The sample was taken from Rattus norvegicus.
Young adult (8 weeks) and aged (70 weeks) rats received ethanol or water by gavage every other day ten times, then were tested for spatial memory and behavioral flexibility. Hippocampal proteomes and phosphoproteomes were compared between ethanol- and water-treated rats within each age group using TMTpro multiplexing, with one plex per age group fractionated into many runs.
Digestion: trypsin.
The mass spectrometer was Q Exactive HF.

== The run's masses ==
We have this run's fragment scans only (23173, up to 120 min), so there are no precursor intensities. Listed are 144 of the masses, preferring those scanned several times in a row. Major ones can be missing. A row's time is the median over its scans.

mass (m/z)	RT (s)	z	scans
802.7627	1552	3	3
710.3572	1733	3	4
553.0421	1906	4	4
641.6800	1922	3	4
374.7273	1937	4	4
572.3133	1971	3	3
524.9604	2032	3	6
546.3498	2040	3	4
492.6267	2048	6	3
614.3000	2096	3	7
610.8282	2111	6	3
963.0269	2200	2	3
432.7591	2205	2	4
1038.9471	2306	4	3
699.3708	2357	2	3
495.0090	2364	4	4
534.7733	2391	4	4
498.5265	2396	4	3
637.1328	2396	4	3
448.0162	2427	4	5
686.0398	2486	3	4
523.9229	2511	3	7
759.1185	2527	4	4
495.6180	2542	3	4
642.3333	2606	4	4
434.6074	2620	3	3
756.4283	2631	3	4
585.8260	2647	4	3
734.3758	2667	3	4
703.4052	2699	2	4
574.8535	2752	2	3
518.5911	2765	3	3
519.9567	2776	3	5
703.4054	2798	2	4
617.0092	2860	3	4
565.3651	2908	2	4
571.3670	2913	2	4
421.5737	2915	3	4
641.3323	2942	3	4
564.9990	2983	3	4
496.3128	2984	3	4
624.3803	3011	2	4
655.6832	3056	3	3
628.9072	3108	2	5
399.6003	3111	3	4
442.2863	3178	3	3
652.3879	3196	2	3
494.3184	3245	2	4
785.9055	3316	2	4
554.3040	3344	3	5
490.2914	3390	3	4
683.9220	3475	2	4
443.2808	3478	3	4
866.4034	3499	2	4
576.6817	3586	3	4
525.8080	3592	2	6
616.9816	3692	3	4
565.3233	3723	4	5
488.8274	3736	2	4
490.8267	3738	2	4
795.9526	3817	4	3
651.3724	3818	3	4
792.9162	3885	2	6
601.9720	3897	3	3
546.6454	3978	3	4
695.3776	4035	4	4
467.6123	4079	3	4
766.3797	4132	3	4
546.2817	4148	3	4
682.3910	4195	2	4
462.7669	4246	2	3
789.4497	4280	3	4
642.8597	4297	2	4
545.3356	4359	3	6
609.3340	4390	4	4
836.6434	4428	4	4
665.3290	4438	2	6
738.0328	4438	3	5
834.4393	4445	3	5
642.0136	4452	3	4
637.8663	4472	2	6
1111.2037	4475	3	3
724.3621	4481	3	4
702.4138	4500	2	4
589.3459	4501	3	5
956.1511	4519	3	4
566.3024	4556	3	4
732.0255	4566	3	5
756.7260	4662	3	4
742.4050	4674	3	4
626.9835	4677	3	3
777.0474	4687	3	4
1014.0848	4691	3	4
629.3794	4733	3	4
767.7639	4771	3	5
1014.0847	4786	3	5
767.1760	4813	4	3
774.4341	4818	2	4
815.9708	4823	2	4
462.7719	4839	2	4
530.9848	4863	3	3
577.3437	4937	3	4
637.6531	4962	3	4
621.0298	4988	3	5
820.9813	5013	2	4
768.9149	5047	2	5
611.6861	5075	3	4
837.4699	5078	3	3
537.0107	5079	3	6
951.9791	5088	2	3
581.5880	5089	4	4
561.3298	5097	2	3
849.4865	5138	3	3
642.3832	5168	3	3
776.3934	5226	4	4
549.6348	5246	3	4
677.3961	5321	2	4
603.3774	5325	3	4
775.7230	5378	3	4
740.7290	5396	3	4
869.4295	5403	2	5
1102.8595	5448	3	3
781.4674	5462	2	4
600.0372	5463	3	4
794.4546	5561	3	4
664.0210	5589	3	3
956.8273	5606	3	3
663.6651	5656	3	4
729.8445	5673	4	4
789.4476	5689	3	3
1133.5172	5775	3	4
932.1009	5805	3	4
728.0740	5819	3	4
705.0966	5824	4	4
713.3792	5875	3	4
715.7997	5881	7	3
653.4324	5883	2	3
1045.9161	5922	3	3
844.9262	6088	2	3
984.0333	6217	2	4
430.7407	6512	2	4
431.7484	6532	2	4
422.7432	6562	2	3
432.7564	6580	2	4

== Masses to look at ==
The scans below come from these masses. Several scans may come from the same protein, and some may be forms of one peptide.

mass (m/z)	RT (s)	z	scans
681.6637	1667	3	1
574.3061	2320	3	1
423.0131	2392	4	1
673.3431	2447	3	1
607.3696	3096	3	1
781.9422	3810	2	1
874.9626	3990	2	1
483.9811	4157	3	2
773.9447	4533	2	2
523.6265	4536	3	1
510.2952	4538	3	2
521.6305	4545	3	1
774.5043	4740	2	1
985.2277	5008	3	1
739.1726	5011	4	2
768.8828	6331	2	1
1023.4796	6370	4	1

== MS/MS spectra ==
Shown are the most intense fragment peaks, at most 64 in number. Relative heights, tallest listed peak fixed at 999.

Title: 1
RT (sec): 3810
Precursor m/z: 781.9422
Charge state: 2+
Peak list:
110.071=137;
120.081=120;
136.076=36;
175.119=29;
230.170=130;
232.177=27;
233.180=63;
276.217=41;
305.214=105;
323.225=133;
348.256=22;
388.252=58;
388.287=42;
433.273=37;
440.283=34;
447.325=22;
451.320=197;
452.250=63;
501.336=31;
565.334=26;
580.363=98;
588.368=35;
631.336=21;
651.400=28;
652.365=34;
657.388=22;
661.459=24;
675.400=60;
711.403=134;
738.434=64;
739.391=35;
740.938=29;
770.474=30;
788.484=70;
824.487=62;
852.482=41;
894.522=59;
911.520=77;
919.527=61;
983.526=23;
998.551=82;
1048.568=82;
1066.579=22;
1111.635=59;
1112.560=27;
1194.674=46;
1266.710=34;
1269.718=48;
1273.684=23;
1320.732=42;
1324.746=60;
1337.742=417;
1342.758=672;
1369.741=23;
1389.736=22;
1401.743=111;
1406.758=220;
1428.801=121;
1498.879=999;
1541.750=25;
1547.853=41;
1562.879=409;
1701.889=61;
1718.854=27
Rank 1: [TMTpro]-M[Oxidation]LSSIMEK[TMTpro] (near certain)
From: Adenylate kinase isoenzyme 1 (Ak1, P39069)
Peak assignments: [(451.320, "y1"), (580.363, "y2"), (711.403, "y3"), (824.487, "y4"), (911.520, "y5"), (998.551, "y6"), (1111.635, "y7"), (452.250, "b1"), (565.334, "b2"), (652.365, "b3"), (739.391, "b4"), (852.482, "b5"), (983.526, "b6"), (1112.560, "b7"), (501.336, "b2-CH4SO"), (588.368, "b3-CH4SO"), (675.400, "b4-CH4SO"), (788.484, "b5-CH4SO"), (919.527, "b6-CH4SO"), (1048.568, "b7-CH4SO"), (1562.879, "prec"), (305.214, "tag ion")]

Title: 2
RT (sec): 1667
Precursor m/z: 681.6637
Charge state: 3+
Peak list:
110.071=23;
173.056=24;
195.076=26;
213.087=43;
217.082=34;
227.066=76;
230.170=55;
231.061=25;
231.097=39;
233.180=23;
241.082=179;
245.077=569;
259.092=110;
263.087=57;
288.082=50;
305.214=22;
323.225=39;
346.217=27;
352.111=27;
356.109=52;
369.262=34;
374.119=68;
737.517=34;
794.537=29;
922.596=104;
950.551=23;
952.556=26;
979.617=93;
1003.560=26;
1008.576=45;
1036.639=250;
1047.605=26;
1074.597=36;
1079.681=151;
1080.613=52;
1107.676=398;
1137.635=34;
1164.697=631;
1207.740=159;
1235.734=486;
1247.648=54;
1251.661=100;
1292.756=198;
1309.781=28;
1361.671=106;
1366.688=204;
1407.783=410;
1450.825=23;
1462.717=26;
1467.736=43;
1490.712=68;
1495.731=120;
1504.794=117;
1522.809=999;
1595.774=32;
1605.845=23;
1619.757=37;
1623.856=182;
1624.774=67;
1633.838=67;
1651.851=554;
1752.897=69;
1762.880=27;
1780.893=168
Rank 1: [TMTpro]-K[TMTpro]GQGGAGAGDDEEED (near certain)
From: Small ribosomal subunit protein uS4 (Rps9, P29314)
Peak assignments: [(263.087, "y2"), (737.517, "b1"), (369.262, "b1 2+"), (794.537, "b2"), (922.596, "b3"), (979.617, "b4"), (1036.639, "b5"), (1107.676, "b6"), (1164.697, "b7"), (1235.734, "b8"), (1292.756, "b9"), (1407.783, "b10"), (1522.809, "b11"), (1651.851, "b12"), (1780.893, "b13"), (245.077, "y2-H2O"), (374.119, "y3-H2O"), (1504.794, "b11-H2O"), (1633.838, "b12-H2O"), (1762.880, "b13-H2O"), (1079.681, "a6"), (1207.740, "a8"), (1623.856, "a12"), (1752.897, "a13"), (173.056, "internal-GD"), (231.061, "internal-DD"), (231.097, "internal-EE-CO"), (241.082, "internal-EE-H2O"), (259.092, "internal-EE"), (288.082, "internal-GDD"), (305.214, "tag ion")]

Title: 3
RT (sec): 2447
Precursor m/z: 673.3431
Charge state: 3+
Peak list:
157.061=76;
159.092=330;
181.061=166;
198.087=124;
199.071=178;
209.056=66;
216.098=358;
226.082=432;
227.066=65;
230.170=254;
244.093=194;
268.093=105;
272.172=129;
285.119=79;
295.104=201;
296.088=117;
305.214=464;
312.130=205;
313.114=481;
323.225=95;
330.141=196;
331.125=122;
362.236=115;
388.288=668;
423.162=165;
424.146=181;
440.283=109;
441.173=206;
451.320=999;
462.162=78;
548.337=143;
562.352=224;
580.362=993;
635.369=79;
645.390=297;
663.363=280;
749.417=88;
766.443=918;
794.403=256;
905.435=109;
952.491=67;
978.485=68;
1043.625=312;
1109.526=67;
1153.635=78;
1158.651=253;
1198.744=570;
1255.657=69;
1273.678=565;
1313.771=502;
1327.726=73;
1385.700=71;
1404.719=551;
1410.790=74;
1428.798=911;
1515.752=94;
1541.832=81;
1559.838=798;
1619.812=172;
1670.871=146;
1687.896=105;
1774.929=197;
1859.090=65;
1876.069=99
Rank 1: ENSQMDDK[TMTpro]WEK[TMTpro] (near certain)
From: Vacuolar protein sorting-associated protein 35 (Vps35, A0A8I6AI89)
Peak assignments: [(451.320, "y1"), (580.362, "y2"), (766.443, "y3"), (1198.744, "y4"), (1313.771, "y5"), (1428.798, "y6"), (1559.838, "y7"), (1687.896, "y8"), (1774.929, "y9"), (244.093, "b2"), (331.125, "b3"), (562.352, "y2-H2O"), (749.417, "y3-NH3"), (1410.790, "y6-H2O"), (1541.832, "y7-H2O"), (1670.871, "y8-NH3"), (226.082, "b2-H2O"), (227.066, "b2-NH3"), (313.114, "b3-H2O"), (441.173, "b4-H2O"), (216.098, "a2"), (312.130, "internal-NSQ-H2O"), (330.141, "internal-NSQ"), (462.162, "internal-SQMD"), (548.337, "internal-DK[TMTpro]"), (663.363, "internal-DDK[TMTpro]"), (794.403, "internal-MDDK[TMTpro]"), (159.092, "immonium W"), (305.214, "tag ion")]

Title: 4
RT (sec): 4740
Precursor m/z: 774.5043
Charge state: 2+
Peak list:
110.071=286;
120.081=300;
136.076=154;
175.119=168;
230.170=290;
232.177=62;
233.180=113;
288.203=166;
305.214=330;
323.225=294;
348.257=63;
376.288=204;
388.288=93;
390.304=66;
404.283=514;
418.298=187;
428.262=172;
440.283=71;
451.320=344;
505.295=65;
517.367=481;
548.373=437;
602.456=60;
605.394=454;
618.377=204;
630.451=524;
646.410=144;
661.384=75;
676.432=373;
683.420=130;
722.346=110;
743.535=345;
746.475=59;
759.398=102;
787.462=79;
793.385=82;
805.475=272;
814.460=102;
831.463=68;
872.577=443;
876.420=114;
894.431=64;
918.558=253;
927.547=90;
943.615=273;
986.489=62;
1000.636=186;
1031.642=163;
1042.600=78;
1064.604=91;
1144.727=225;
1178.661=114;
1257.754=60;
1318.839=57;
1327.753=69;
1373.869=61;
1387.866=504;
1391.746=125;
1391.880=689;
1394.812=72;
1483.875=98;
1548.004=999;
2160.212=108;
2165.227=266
Rank 1: [TMTpro]-VLLLEAGPK[TMTpro] (near certain)
From: Choline dehydrogenase, mitochondrial (Chdh, Q6UPE0)
Peak assignments: [(451.320, "y1"), (548.373, "y2"), (605.394, "y3"), (676.432, "y4"), (805.475, "y5"), (918.558, "y6"), (1031.642, "y7"), (1144.727, "y8"), (404.283, "b1"), (517.367, "b2"), (630.451, "b3"), (743.535, "b4"), (872.577, "b5"), (943.615, "b6"), (1000.636, "b7"), (787.462, "y5-H2O"), (376.288, "a1"), (602.456, "a3"), (1548.004, "prec"), (305.214, "tag ion")]

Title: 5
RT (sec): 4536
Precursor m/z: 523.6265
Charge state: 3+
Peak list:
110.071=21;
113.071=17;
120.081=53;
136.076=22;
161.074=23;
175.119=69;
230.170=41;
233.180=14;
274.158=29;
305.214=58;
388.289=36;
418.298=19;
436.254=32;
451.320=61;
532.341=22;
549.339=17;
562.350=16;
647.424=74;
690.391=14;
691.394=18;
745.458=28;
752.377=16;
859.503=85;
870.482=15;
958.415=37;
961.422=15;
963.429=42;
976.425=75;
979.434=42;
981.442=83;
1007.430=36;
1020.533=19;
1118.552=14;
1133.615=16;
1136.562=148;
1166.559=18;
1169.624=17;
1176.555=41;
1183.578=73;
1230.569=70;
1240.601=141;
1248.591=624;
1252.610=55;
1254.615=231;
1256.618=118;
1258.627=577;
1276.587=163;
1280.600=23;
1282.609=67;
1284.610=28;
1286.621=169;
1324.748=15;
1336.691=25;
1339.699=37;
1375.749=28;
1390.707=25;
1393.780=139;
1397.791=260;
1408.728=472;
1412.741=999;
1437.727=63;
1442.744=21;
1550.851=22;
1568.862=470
Rank 1: not identified

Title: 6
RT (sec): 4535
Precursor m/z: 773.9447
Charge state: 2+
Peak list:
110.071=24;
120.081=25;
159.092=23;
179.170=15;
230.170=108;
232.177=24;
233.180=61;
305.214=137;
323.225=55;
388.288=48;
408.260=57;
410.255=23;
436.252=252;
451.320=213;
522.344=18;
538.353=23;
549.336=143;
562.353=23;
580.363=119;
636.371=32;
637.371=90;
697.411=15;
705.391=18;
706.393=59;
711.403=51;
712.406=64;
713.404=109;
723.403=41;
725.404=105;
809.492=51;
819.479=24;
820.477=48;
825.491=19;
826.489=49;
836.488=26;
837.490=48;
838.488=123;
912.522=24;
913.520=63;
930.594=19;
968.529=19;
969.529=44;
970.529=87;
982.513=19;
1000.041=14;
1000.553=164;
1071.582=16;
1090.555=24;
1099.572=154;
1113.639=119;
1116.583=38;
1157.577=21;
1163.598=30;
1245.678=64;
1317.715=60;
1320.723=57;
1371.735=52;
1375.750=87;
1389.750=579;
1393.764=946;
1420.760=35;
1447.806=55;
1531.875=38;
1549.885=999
Relative to scan 1, this peptide measures about 15.99 Da lighter. Shared peaks include scan 1's y1, y2 and y3. Moved by the same mass: that scan's b1 to 436.252, b2 to 549.336, b3 to 636.371, b4 to 723.403, b5 to 836.488.
Rank 1: [TMTpro]-MLSSIMEK[TMTpro] (near certain)
From: Adenylate kinase isoenzyme 1 (Ak1, P39069)
Peak assignments: [(451.320, "y1"), (580.363, "y2"), (711.403, "y3"), (436.252, "b1"), (549.336, "b2"), (636.371, "b3"), (723.403, "b4"), (836.488, "b5"), (562.353, "y2-H2O"), (705.391, "b4-H2O"), (408.260, "a1"), (305.214, "tag ion")]

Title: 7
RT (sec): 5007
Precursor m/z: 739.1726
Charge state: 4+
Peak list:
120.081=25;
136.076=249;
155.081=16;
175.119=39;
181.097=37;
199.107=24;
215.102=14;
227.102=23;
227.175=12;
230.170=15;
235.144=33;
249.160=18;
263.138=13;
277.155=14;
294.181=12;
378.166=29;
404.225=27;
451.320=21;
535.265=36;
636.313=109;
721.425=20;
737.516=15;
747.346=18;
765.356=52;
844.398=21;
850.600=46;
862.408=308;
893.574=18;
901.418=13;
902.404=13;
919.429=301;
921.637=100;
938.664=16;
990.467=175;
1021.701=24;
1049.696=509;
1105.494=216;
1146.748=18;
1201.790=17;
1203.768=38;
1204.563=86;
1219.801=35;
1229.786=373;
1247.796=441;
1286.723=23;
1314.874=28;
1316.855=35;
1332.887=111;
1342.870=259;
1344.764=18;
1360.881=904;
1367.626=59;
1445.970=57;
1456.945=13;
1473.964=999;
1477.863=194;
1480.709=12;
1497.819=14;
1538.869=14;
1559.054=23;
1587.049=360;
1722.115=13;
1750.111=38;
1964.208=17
Rank 1: [TMTpro]-K[TMTpro]IAQPTLLLYVDAGPETMTQR (near certain)
From: Adenylate kinase isoenzyme 1 (Ak1, P39069)
Peak assignments: [(175.119, "y1"), (404.225, "y3"), (535.265, "y4"), (636.313, "y5"), (765.356, "y6"), (862.408, "y7"), (919.429, "y8"), (990.467, "y9"), (1105.494, "y10"), (1204.563, "y11"), (1367.626, "y12"), (1480.709, "y13"), (737.516, "b1"), (850.600, "b2"), (921.637, "b3"), (1049.696, "b4"), (1146.748, "b5"), (1247.796, "b6"), (1360.881, "b7"), (1473.964, "b8"), (1587.049, "b9"), (1750.111, "b10"), (1964.208, "b12"), (747.346, "y6-H2O"), (844.398, "y7-H2O"), (901.418, "y8-H2O"), (902.404, "y8-NH3"), (1229.786, "b6-H2O"), (1342.870, "b7-H2O"), (1456.945, "b8-NH3"), (1021.701, "a4"), (1219.801, "a6"), (1332.887, "a7"), (1445.970, "a8"), (1559.054, "a9"), (1722.115, "a10"), (155.081, "internal-GP"), (181.097, "internal-PT-H2O"), (199.107, "internal-PT"), (215.102, "internal-VD"), (227.102, "internal-PE"), (227.175, "internal-LL"), (235.144, "internal-YV-CO"), (249.160, "internal-LY-CO"), (263.138, "internal-YV"), (277.155, "internal-LY"), (378.166, "internal-YVD"), (136.076, "immonium Y")]

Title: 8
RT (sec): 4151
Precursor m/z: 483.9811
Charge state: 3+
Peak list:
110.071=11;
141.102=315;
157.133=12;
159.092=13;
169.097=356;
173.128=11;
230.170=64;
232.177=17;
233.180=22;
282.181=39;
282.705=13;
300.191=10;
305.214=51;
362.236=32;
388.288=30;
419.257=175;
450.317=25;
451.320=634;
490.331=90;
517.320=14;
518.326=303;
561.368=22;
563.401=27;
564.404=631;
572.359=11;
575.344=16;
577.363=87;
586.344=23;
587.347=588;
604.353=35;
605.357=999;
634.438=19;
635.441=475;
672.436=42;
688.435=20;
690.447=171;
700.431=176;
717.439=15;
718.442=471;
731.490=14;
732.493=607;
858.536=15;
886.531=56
Rank 1: [TMTpro]-GGVSLPALK[TMTpro] (near certain)
From: Histone H1.5 (H1-5, D3ZBN0)
Peak assignments: [(451.320, "y1"), (564.404, "y2"), (282.705, "y2 2+"), (635.441, "y3"), (732.493, "y4"), (362.236, "b1"), (419.257, "b2"), (518.326, "b3"), (605.357, "b4"), (718.442, "b5"), (886.531, "b7"), (587.347, "b4-H2O"), (700.431, "b5-H2O"), (490.331, "a3"), (577.363, "a4"), (690.447, "a5"), (858.536, "a7"), (141.102, "internal-PA-CO"), (169.097, "internal-PA"), (282.181, "internal-LPA"), (300.191, "internal-VSL"), (305.214, "tag ion")]

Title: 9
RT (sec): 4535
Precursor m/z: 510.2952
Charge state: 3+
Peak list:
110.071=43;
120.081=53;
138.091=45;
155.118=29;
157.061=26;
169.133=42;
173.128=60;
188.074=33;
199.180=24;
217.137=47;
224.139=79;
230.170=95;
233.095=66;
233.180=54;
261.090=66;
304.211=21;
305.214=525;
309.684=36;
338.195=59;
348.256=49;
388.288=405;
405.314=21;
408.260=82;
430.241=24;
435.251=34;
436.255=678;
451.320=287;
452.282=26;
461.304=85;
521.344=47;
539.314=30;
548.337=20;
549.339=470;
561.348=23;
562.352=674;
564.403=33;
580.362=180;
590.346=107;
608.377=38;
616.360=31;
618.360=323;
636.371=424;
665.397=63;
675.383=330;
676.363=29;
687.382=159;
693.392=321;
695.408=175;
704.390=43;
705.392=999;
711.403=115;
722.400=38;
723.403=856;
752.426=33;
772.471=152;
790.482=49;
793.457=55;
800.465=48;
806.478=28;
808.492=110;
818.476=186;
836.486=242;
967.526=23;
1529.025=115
Against scan 6, this peptide measures about 18.01 Da lighter. Shared peaks include that scan's b1, b2, b3, b4, b5 and y1. Moved by the same mass: that scan's y2 to 562.352, y3 to 693.392.
Rank 1: [TMTpro]-MLSSIME[Dehydrated]K[TMTpro] (very likely)
From: Adenylate kinase isoenzyme 1 (Ak1, P39069)
Peak assignments: [(451.320, "y1"), (562.352, "y2"), (693.392, "y3"), (806.478, "y4"), (436.255, "b1"), (549.339, "b2"), (636.371, "b3"), (723.403, "b4"), (836.486, "b5"), (967.526, "b6"), (675.383, "y3-H2O"), (676.363, "y3-NH3"), (338.195, "y3-H2O 2+"), (618.360, "b3-H2O"), (705.392, "b4-H2O"), (818.476, "b5-H2O"), (408.260, "a1"), (521.344, "a2"), (608.377, "a3"), (695.408, "a4"), (808.492, "a5"), (305.214, "tag ion")]

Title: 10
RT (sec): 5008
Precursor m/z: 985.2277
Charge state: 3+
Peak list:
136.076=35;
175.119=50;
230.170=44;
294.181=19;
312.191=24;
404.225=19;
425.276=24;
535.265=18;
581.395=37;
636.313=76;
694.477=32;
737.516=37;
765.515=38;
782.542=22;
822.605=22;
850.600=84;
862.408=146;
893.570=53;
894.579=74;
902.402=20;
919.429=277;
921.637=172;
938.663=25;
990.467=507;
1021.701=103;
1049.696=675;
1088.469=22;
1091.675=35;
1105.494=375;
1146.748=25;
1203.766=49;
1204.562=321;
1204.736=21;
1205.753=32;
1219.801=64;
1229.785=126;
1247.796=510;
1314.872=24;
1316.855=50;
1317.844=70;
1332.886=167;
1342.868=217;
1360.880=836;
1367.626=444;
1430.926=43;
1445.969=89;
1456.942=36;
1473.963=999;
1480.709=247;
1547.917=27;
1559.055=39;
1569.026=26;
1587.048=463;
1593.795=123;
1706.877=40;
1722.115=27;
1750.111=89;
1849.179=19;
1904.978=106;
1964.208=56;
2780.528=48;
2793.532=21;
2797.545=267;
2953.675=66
Same neutral mass as scan 7, in a different charge state and at about the same time. Recurring here: scan 7's y5, y7, y8, y9, y10, y11, y12 and y13.
Rank 1: [TMTpro]-K[TMTpro]IAQPTLLLYVDAGPETMTQR (near certain)
From: Adenylate kinase isoenzyme 1 (Ak1, P39069)
Peak assignments: [(175.119, "y1"), (404.225, "y3"), (535.265, "y4"), (636.313, "y5"), (862.408, "y7"), (919.429, "y8"), (990.467, "y9"), (1105.494, "y10"), (1204.562, "y11"), (1367.626, "y12"), (1480.709, "y13"), (1593.795, "y14"), (1706.877, "y15"), (1904.978, "y17"), (737.516, "b1"), (850.600, "b2"), (921.637, "b3"), (1049.696, "b4"), (1146.748, "b5"), (1247.796, "b6"), (1360.880, "b7"), (1473.963, "b8"), (1587.048, "b9"), (1750.111, "b10"), (1849.179, "b11"), (1964.208, "b12"), (902.402, "y8-NH3"), (1088.469, "y10-NH3"), (1229.785, "b6-H2O"), (1342.868, "b7-H2O"), (1456.942, "b8-NH3"), (1569.026, "b9-H2O"), (822.605, "a2"), (1021.701, "a4"), (1219.801, "a6"), (1332.886, "a7"), (1445.969, "a8"), (1559.055, "a9"), (1722.115, "a10"), (2953.675, "prec"), (294.181, "internal-PTL-H2O"), (312.191, "internal-PTL"), (425.276, "internal-PTLL"), (136.076, "immonium Y")]

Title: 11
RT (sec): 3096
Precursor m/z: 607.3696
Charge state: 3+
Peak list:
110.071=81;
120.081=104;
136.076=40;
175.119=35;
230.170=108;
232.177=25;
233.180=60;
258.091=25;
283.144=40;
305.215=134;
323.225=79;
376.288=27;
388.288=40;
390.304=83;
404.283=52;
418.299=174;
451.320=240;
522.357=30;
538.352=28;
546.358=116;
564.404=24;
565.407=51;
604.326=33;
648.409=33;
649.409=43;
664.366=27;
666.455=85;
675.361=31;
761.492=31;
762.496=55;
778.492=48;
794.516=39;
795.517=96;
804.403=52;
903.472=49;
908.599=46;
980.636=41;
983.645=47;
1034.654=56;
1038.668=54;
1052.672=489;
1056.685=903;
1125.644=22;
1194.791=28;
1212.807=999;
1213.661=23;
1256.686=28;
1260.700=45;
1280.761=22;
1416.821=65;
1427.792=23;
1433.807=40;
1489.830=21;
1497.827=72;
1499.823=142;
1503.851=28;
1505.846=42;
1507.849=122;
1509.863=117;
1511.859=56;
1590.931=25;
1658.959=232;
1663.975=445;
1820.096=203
Rank 1: [TMTpro]-VMEC[Carbamidomethyl]LK[TMTpro]K[TMTpro] (very likely)
From: Vacuolar protein sorting-associated protein 35 (Vps35, A0A8I6AI89)
Peak assignments: [(451.320, "y1"), (1416.821, "y6"), (404.283, "b1"), (664.366, "b3"), (376.288, "a1"), (1820.096, "prec"), (305.215, "tag ion")]

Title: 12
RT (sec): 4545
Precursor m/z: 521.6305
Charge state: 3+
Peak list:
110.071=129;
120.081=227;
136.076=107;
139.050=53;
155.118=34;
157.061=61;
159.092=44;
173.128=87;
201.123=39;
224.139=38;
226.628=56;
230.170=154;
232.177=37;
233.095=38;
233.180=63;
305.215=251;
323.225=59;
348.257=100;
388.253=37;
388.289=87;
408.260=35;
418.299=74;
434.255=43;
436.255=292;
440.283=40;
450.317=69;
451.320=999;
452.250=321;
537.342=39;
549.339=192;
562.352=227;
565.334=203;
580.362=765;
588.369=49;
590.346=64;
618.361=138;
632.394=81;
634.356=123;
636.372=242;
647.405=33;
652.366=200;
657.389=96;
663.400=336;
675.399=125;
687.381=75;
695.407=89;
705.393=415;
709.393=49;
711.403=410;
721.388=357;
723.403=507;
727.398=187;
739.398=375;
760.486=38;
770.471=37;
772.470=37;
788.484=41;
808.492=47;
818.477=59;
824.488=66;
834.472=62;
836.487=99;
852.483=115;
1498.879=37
Same neutral mass as scan 1, at another charge, but 12 min later. The peaks in common include that scan's b2, b3, b4, b5, y1, y2, y3 and y4.
Rank 1: [TMTpro]-M[Oxidation]LSSIMEK[TMTpro] (very likely); or [TMTpro]-MLSSIM[Oxidation]EK[TMTpro] (long shot)
From: Adenylate kinase isoenzyme 1 (Ak1, P39069)
Peak assignments for the first candidate: [(451.320, "y1"), (580.362, "y2"), (711.403, "y3"), (824.488, "y4"), (452.250, "b1"), (565.334, "b2"), (652.366, "b3"), (739.398, "b4"), (852.483, "b5"), (562.352, "y2-H2O"), (588.369, "b3-CH4SO"), (634.356, "b3-H2O"), (675.399, "b4-CH4SO"), (721.388, "b4-H2O"), (788.484, "b5-CH4SO"), (834.472, "b5-H2O"), (537.342, "a2"), (173.128, "internal-LS-CO"), (201.123, "internal-LS"), (305.215, "tag ion")]

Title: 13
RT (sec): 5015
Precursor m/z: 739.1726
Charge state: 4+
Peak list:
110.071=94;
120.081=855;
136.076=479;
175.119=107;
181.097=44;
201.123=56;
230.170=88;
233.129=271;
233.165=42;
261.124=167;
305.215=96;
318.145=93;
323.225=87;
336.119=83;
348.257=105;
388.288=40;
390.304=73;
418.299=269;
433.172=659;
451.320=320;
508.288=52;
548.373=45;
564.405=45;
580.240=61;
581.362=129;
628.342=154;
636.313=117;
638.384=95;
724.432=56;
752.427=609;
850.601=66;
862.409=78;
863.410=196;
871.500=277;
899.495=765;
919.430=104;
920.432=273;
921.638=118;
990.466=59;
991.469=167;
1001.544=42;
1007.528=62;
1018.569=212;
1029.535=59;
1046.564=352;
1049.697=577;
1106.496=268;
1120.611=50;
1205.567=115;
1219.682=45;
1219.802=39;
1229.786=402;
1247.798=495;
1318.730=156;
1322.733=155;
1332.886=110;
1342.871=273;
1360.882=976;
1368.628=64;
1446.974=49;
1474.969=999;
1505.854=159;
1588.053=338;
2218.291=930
Same precursor as scan 7 and at about the same time. Recurring here: scan 7's b4, b6, b7, y1, y5, y7, y8 and y9.
Rank 1: [TMTpro]-K[TMTpro]IAQPTLLLYVDAGPETMTQR (near certain)
From: Adenylate kinase isoenzyme 1 (Ak1, P39069)
Peak assignments: [(175.119, "y1"), (636.313, "y5"), (862.409, "y7"), (919.430, "y8"), (990.466, "y9"), (850.601, "b2"), (921.638, "b3"), (1049.697, "b4"), (1247.798, "b6"), (1360.882, "b7"), (1229.786, "b6-H2O"), (1342.871, "b7-H2O"), (1219.802, "a6"), (1332.886, "a7"), (136.076, "immonium Y"), (305.215, "tag ion")]

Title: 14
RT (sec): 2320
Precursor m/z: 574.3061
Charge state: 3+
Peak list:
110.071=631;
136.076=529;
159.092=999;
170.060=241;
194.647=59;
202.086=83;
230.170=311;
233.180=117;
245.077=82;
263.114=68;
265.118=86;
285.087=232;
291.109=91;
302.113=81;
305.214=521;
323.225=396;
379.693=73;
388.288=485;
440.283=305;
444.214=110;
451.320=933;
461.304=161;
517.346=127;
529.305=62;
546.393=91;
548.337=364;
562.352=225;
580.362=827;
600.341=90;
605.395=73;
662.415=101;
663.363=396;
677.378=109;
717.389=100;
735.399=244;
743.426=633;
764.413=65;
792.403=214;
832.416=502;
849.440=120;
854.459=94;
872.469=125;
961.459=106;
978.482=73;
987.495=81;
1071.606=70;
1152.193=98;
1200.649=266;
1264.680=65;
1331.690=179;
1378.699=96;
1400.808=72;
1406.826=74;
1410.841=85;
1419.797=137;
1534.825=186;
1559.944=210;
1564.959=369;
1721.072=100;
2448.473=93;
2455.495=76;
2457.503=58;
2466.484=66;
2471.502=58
Rank 1: WDK[TMTpro]DEYEK[TMTpro] (near certain)
From: Zinc finger matrin-type protein 2 (Zmat2, A6J341)
Peak assignments: [(451.320, "y1"), (580.362, "y2"), (743.426, "y3"), (872.469, "y4"), (987.495, "y5"), (1419.797, "y6"), (1534.825, "y7"), (302.113, "b2"), (849.440, "b4"), (978.482, "b5"), (562.352, "y2-H2O"), (854.459, "y4-H2O"), (717.389, "b3-NH3"), (832.416, "b4-NH3"), (961.459, "b5-NH3"), (245.077, "internal-DE"), (548.337, "internal-DK[TMTpro]"), (663.363, "internal-DK[TMTpro]D"), (677.378, "internal-K[TMTpro]DE"), (792.403, "internal-DK[TMTpro]DE"), (136.076, "immonium Y"), (159.092, "immonium W"), (305.214, "tag ion")]

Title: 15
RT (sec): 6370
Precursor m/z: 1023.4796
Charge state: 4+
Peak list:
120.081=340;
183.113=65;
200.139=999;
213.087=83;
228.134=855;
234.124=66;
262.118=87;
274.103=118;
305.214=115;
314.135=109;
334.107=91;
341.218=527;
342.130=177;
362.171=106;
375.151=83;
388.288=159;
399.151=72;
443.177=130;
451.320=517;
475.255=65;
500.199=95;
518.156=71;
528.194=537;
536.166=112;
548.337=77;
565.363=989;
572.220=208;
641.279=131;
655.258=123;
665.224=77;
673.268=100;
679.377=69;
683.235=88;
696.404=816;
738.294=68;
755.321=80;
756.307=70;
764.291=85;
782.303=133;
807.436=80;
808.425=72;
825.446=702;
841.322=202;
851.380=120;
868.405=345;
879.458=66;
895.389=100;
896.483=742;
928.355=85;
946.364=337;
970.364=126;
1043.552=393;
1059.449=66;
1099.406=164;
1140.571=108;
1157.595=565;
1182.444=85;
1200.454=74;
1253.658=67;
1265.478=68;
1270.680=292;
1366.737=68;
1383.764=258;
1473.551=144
Rank 1: NILPDEGEPTDEETTGDISDSMDFVLLNFAEMNK[TMTpro] (very likely)
From: Vacuolar protein sorting-associated protein 35 (Vps35, A0A8I6AI89)
Peak assignments: [(451.320, "y1"), (565.363, "y2"), (696.404, "y3"), (825.446, "y4"), (896.483, "y5"), (1043.552, "y6"), (1157.595, "y7"), (1270.680, "y8"), (1383.764, "y9"), (228.134, "b2"), (341.218, "b3"), (868.405, "b8"), (548.337, "y2-NH3"), (679.377, "y3-NH3"), (807.436, "y4-H2O"), (808.425, "y4-NH3"), (879.458, "y5-NH3"), (1140.571, "y7-NH3"), (1253.658, "y8-NH3"), (1366.737, "y9-NH3"), (851.380, "b8-NH3"), (200.139, "a2"), (213.087, "internal-PD"), (234.124, "internal-NF-CO"), (262.118, "internal-NF"), (274.103, "internal-TGD"), (314.135, "internal-PTD"), (334.107, "internal-DSM"), (342.130, "internal-PDE"), (362.171, "internal-DFV"), (375.151, "internal-TTGD"), (399.151, "internal-PDEG"), (443.177, "internal-EPTD"), (475.255, "internal-DFVL"), (528.194, "internal-PDEGE"), (572.220, "internal-PTDEE"), (673.268, "internal-PTDEET"), (120.081, "immonium F"), (305.214, "tag ion")]

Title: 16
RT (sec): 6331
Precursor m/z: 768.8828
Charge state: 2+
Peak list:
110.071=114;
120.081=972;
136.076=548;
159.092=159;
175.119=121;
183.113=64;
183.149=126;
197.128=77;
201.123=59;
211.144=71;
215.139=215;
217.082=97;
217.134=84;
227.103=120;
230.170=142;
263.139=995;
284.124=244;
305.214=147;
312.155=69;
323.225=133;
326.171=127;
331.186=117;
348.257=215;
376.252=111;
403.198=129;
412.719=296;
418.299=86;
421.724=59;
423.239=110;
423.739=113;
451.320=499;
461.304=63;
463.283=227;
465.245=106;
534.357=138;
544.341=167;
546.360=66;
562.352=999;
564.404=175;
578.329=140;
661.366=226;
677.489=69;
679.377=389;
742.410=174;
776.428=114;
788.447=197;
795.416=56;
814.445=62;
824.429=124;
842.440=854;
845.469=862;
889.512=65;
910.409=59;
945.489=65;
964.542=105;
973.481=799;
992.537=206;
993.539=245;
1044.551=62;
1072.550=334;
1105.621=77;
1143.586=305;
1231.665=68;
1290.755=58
Rank 1: [TMTpro]-C[Carbamidomethyl]LTYMVAMPF (near certain)
From: Mitochondrial outer membrane protein SLC25A46 (Slc25a46, Q5EB62)
Peak assignments: [(263.139, "y2"), (465.245, "b1"), (578.329, "b2"), (679.377, "b3"), (842.440, "b4"), (973.481, "b5"), (1072.550, "b6"), (1143.586, "b7"), (661.366, "b3-H2O"), (824.429, "b4-H2O"), (814.445, "a4"), (945.489, "a5"), (1044.551, "a6"), (197.128, "internal-LT-H2O"), (215.139, "internal-LT"), (120.081, "immonium F"), (136.076, "immonium Y"), (305.214, "tag ion")]

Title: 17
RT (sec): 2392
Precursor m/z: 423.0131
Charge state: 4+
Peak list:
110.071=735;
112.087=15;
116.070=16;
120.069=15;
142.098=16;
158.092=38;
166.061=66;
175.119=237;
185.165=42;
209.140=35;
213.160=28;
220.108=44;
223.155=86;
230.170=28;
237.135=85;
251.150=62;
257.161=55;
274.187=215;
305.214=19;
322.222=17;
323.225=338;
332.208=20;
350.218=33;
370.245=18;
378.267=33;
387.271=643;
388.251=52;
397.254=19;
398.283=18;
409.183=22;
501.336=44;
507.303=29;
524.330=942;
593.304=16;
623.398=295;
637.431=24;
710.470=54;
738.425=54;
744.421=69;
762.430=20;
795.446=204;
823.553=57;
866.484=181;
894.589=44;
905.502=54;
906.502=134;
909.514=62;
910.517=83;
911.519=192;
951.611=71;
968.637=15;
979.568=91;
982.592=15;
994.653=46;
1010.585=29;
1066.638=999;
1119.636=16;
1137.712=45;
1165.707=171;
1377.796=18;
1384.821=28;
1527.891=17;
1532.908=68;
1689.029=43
Rank 1: none found

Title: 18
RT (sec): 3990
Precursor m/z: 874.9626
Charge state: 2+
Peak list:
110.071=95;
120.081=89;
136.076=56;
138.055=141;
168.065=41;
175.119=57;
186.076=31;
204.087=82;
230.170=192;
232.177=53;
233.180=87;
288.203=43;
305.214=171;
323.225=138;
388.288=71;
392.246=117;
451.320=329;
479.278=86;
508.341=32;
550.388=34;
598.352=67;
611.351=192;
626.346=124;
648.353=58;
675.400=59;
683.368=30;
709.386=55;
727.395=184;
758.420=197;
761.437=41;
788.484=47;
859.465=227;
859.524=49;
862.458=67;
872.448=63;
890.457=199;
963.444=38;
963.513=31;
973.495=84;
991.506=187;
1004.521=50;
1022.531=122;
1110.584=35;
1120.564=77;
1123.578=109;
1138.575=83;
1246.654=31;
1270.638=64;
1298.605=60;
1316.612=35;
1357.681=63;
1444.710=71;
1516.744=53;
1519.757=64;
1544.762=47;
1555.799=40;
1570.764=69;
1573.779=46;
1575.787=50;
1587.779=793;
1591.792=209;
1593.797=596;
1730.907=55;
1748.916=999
Rank 1: [TMTpro]-SSFTYTFC[Carbamidomethyl]K[TMTpro] (near certain)
From: IQ motif and SEC7 domain-containing protein 3 (Iqsec3, Q76M68)
Peak assignments: [(451.320, "y1"), (611.351, "y2"), (758.420, "y3"), (859.465, "y4"), (1022.531, "y5"), (1123.578, "y6"), (1270.638, "y7"), (1357.681, "y8"), (392.246, "b1"), (479.278, "b2"), (626.346, "b3"), (727.395, "b4"), (890.457, "b5"), (991.506, "b6"), (1138.575, "b7"), (1298.605, "b8"), (1004.521, "y5-H2O"), (709.386, "b4-H2O"), (872.448, "b5-H2O"), (973.495, "b6-H2O"), (1120.564, "b7-H2O"), (598.352, "a3"), (862.458, "a5"), (963.513, "a6"), (1110.584, "a7"), (1748.916, "prec"), (120.081, "immonium F"), (136.076, "immonium Y"), (305.214, "tag ion")]

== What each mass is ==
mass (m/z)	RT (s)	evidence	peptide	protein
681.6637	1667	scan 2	[TMTpro]-K[TMTpro]GQGGAGAGDDEEED	Rps9
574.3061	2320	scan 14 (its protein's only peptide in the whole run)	WDK[TMTpro]DEYEK[TMTpro]	Zmat2 (rests on one peptide)
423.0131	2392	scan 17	not assigned	-
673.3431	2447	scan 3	ENSQMDDK[TMTpro]WEK[TMTpro]	Vps35
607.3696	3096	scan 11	[TMTpro]-VMEC[Carbamidomethyl]LK[TMTpro]K[TMTpro]	Vps35
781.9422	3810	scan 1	[TMTpro]-M[Oxidation]LSSIMEK[TMTpro]	Ak1
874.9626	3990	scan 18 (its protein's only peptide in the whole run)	[TMTpro]-SSFTYTFC[Carbamidomethyl]K[TMTpro]	Iqsec3 (rests on one peptide)
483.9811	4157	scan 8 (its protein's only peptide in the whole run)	[TMTpro]-GGVSLPALK[TMTpro]	H1-5 (rests on one peptide)
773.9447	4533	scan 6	[TMTpro]-MLSSIMEK[TMTpro]	Ak1
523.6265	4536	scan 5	not assigned	-
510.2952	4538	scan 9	[TMTpro]-MLSSIME[Dehydrated]K[TMTpro]	Ak1
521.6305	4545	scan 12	[TMTpro]-M[Oxidation]LSSIMEK[TMTpro] (site uncertain)	Ak1
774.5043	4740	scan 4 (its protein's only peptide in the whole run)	[TMTpro]-VLLLEAGPK[TMTpro]	Chdh (rests on one peptide)
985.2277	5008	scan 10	[TMTpro]-K[TMTpro]IAQPTLLLYVDAGPETMTQR	Ak1
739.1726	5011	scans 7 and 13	[TMTpro]-K[TMTpro]IAQPTLLLYVDAGPETMTQR	Ak1
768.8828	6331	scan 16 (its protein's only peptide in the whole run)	[TMTpro]-C[Carbamidomethyl]LTYMVAMPF	Slc25a46 (rests on one peptide)
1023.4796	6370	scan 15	NILPDEGEPTDEETTGDISDSMDFVLLNFAEMNK[TMTpro]	Vps35

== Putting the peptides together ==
- Scans 1, 6, 7, 9, 10, 12 and 13: 2 peptides of Adenylate kinase isoenzyme 1 (Ak1, P39069). These scans cover residues 56-63 and 108-128 of its 194 residues.
- Scans 3, 11 and 15: 3 peptides of Vacuolar protein sorting-associated protein 35 (Vps35, A0A8I6AI89). These scans cover residues 159-192, 545-555 and 696-702 of its 796 residues.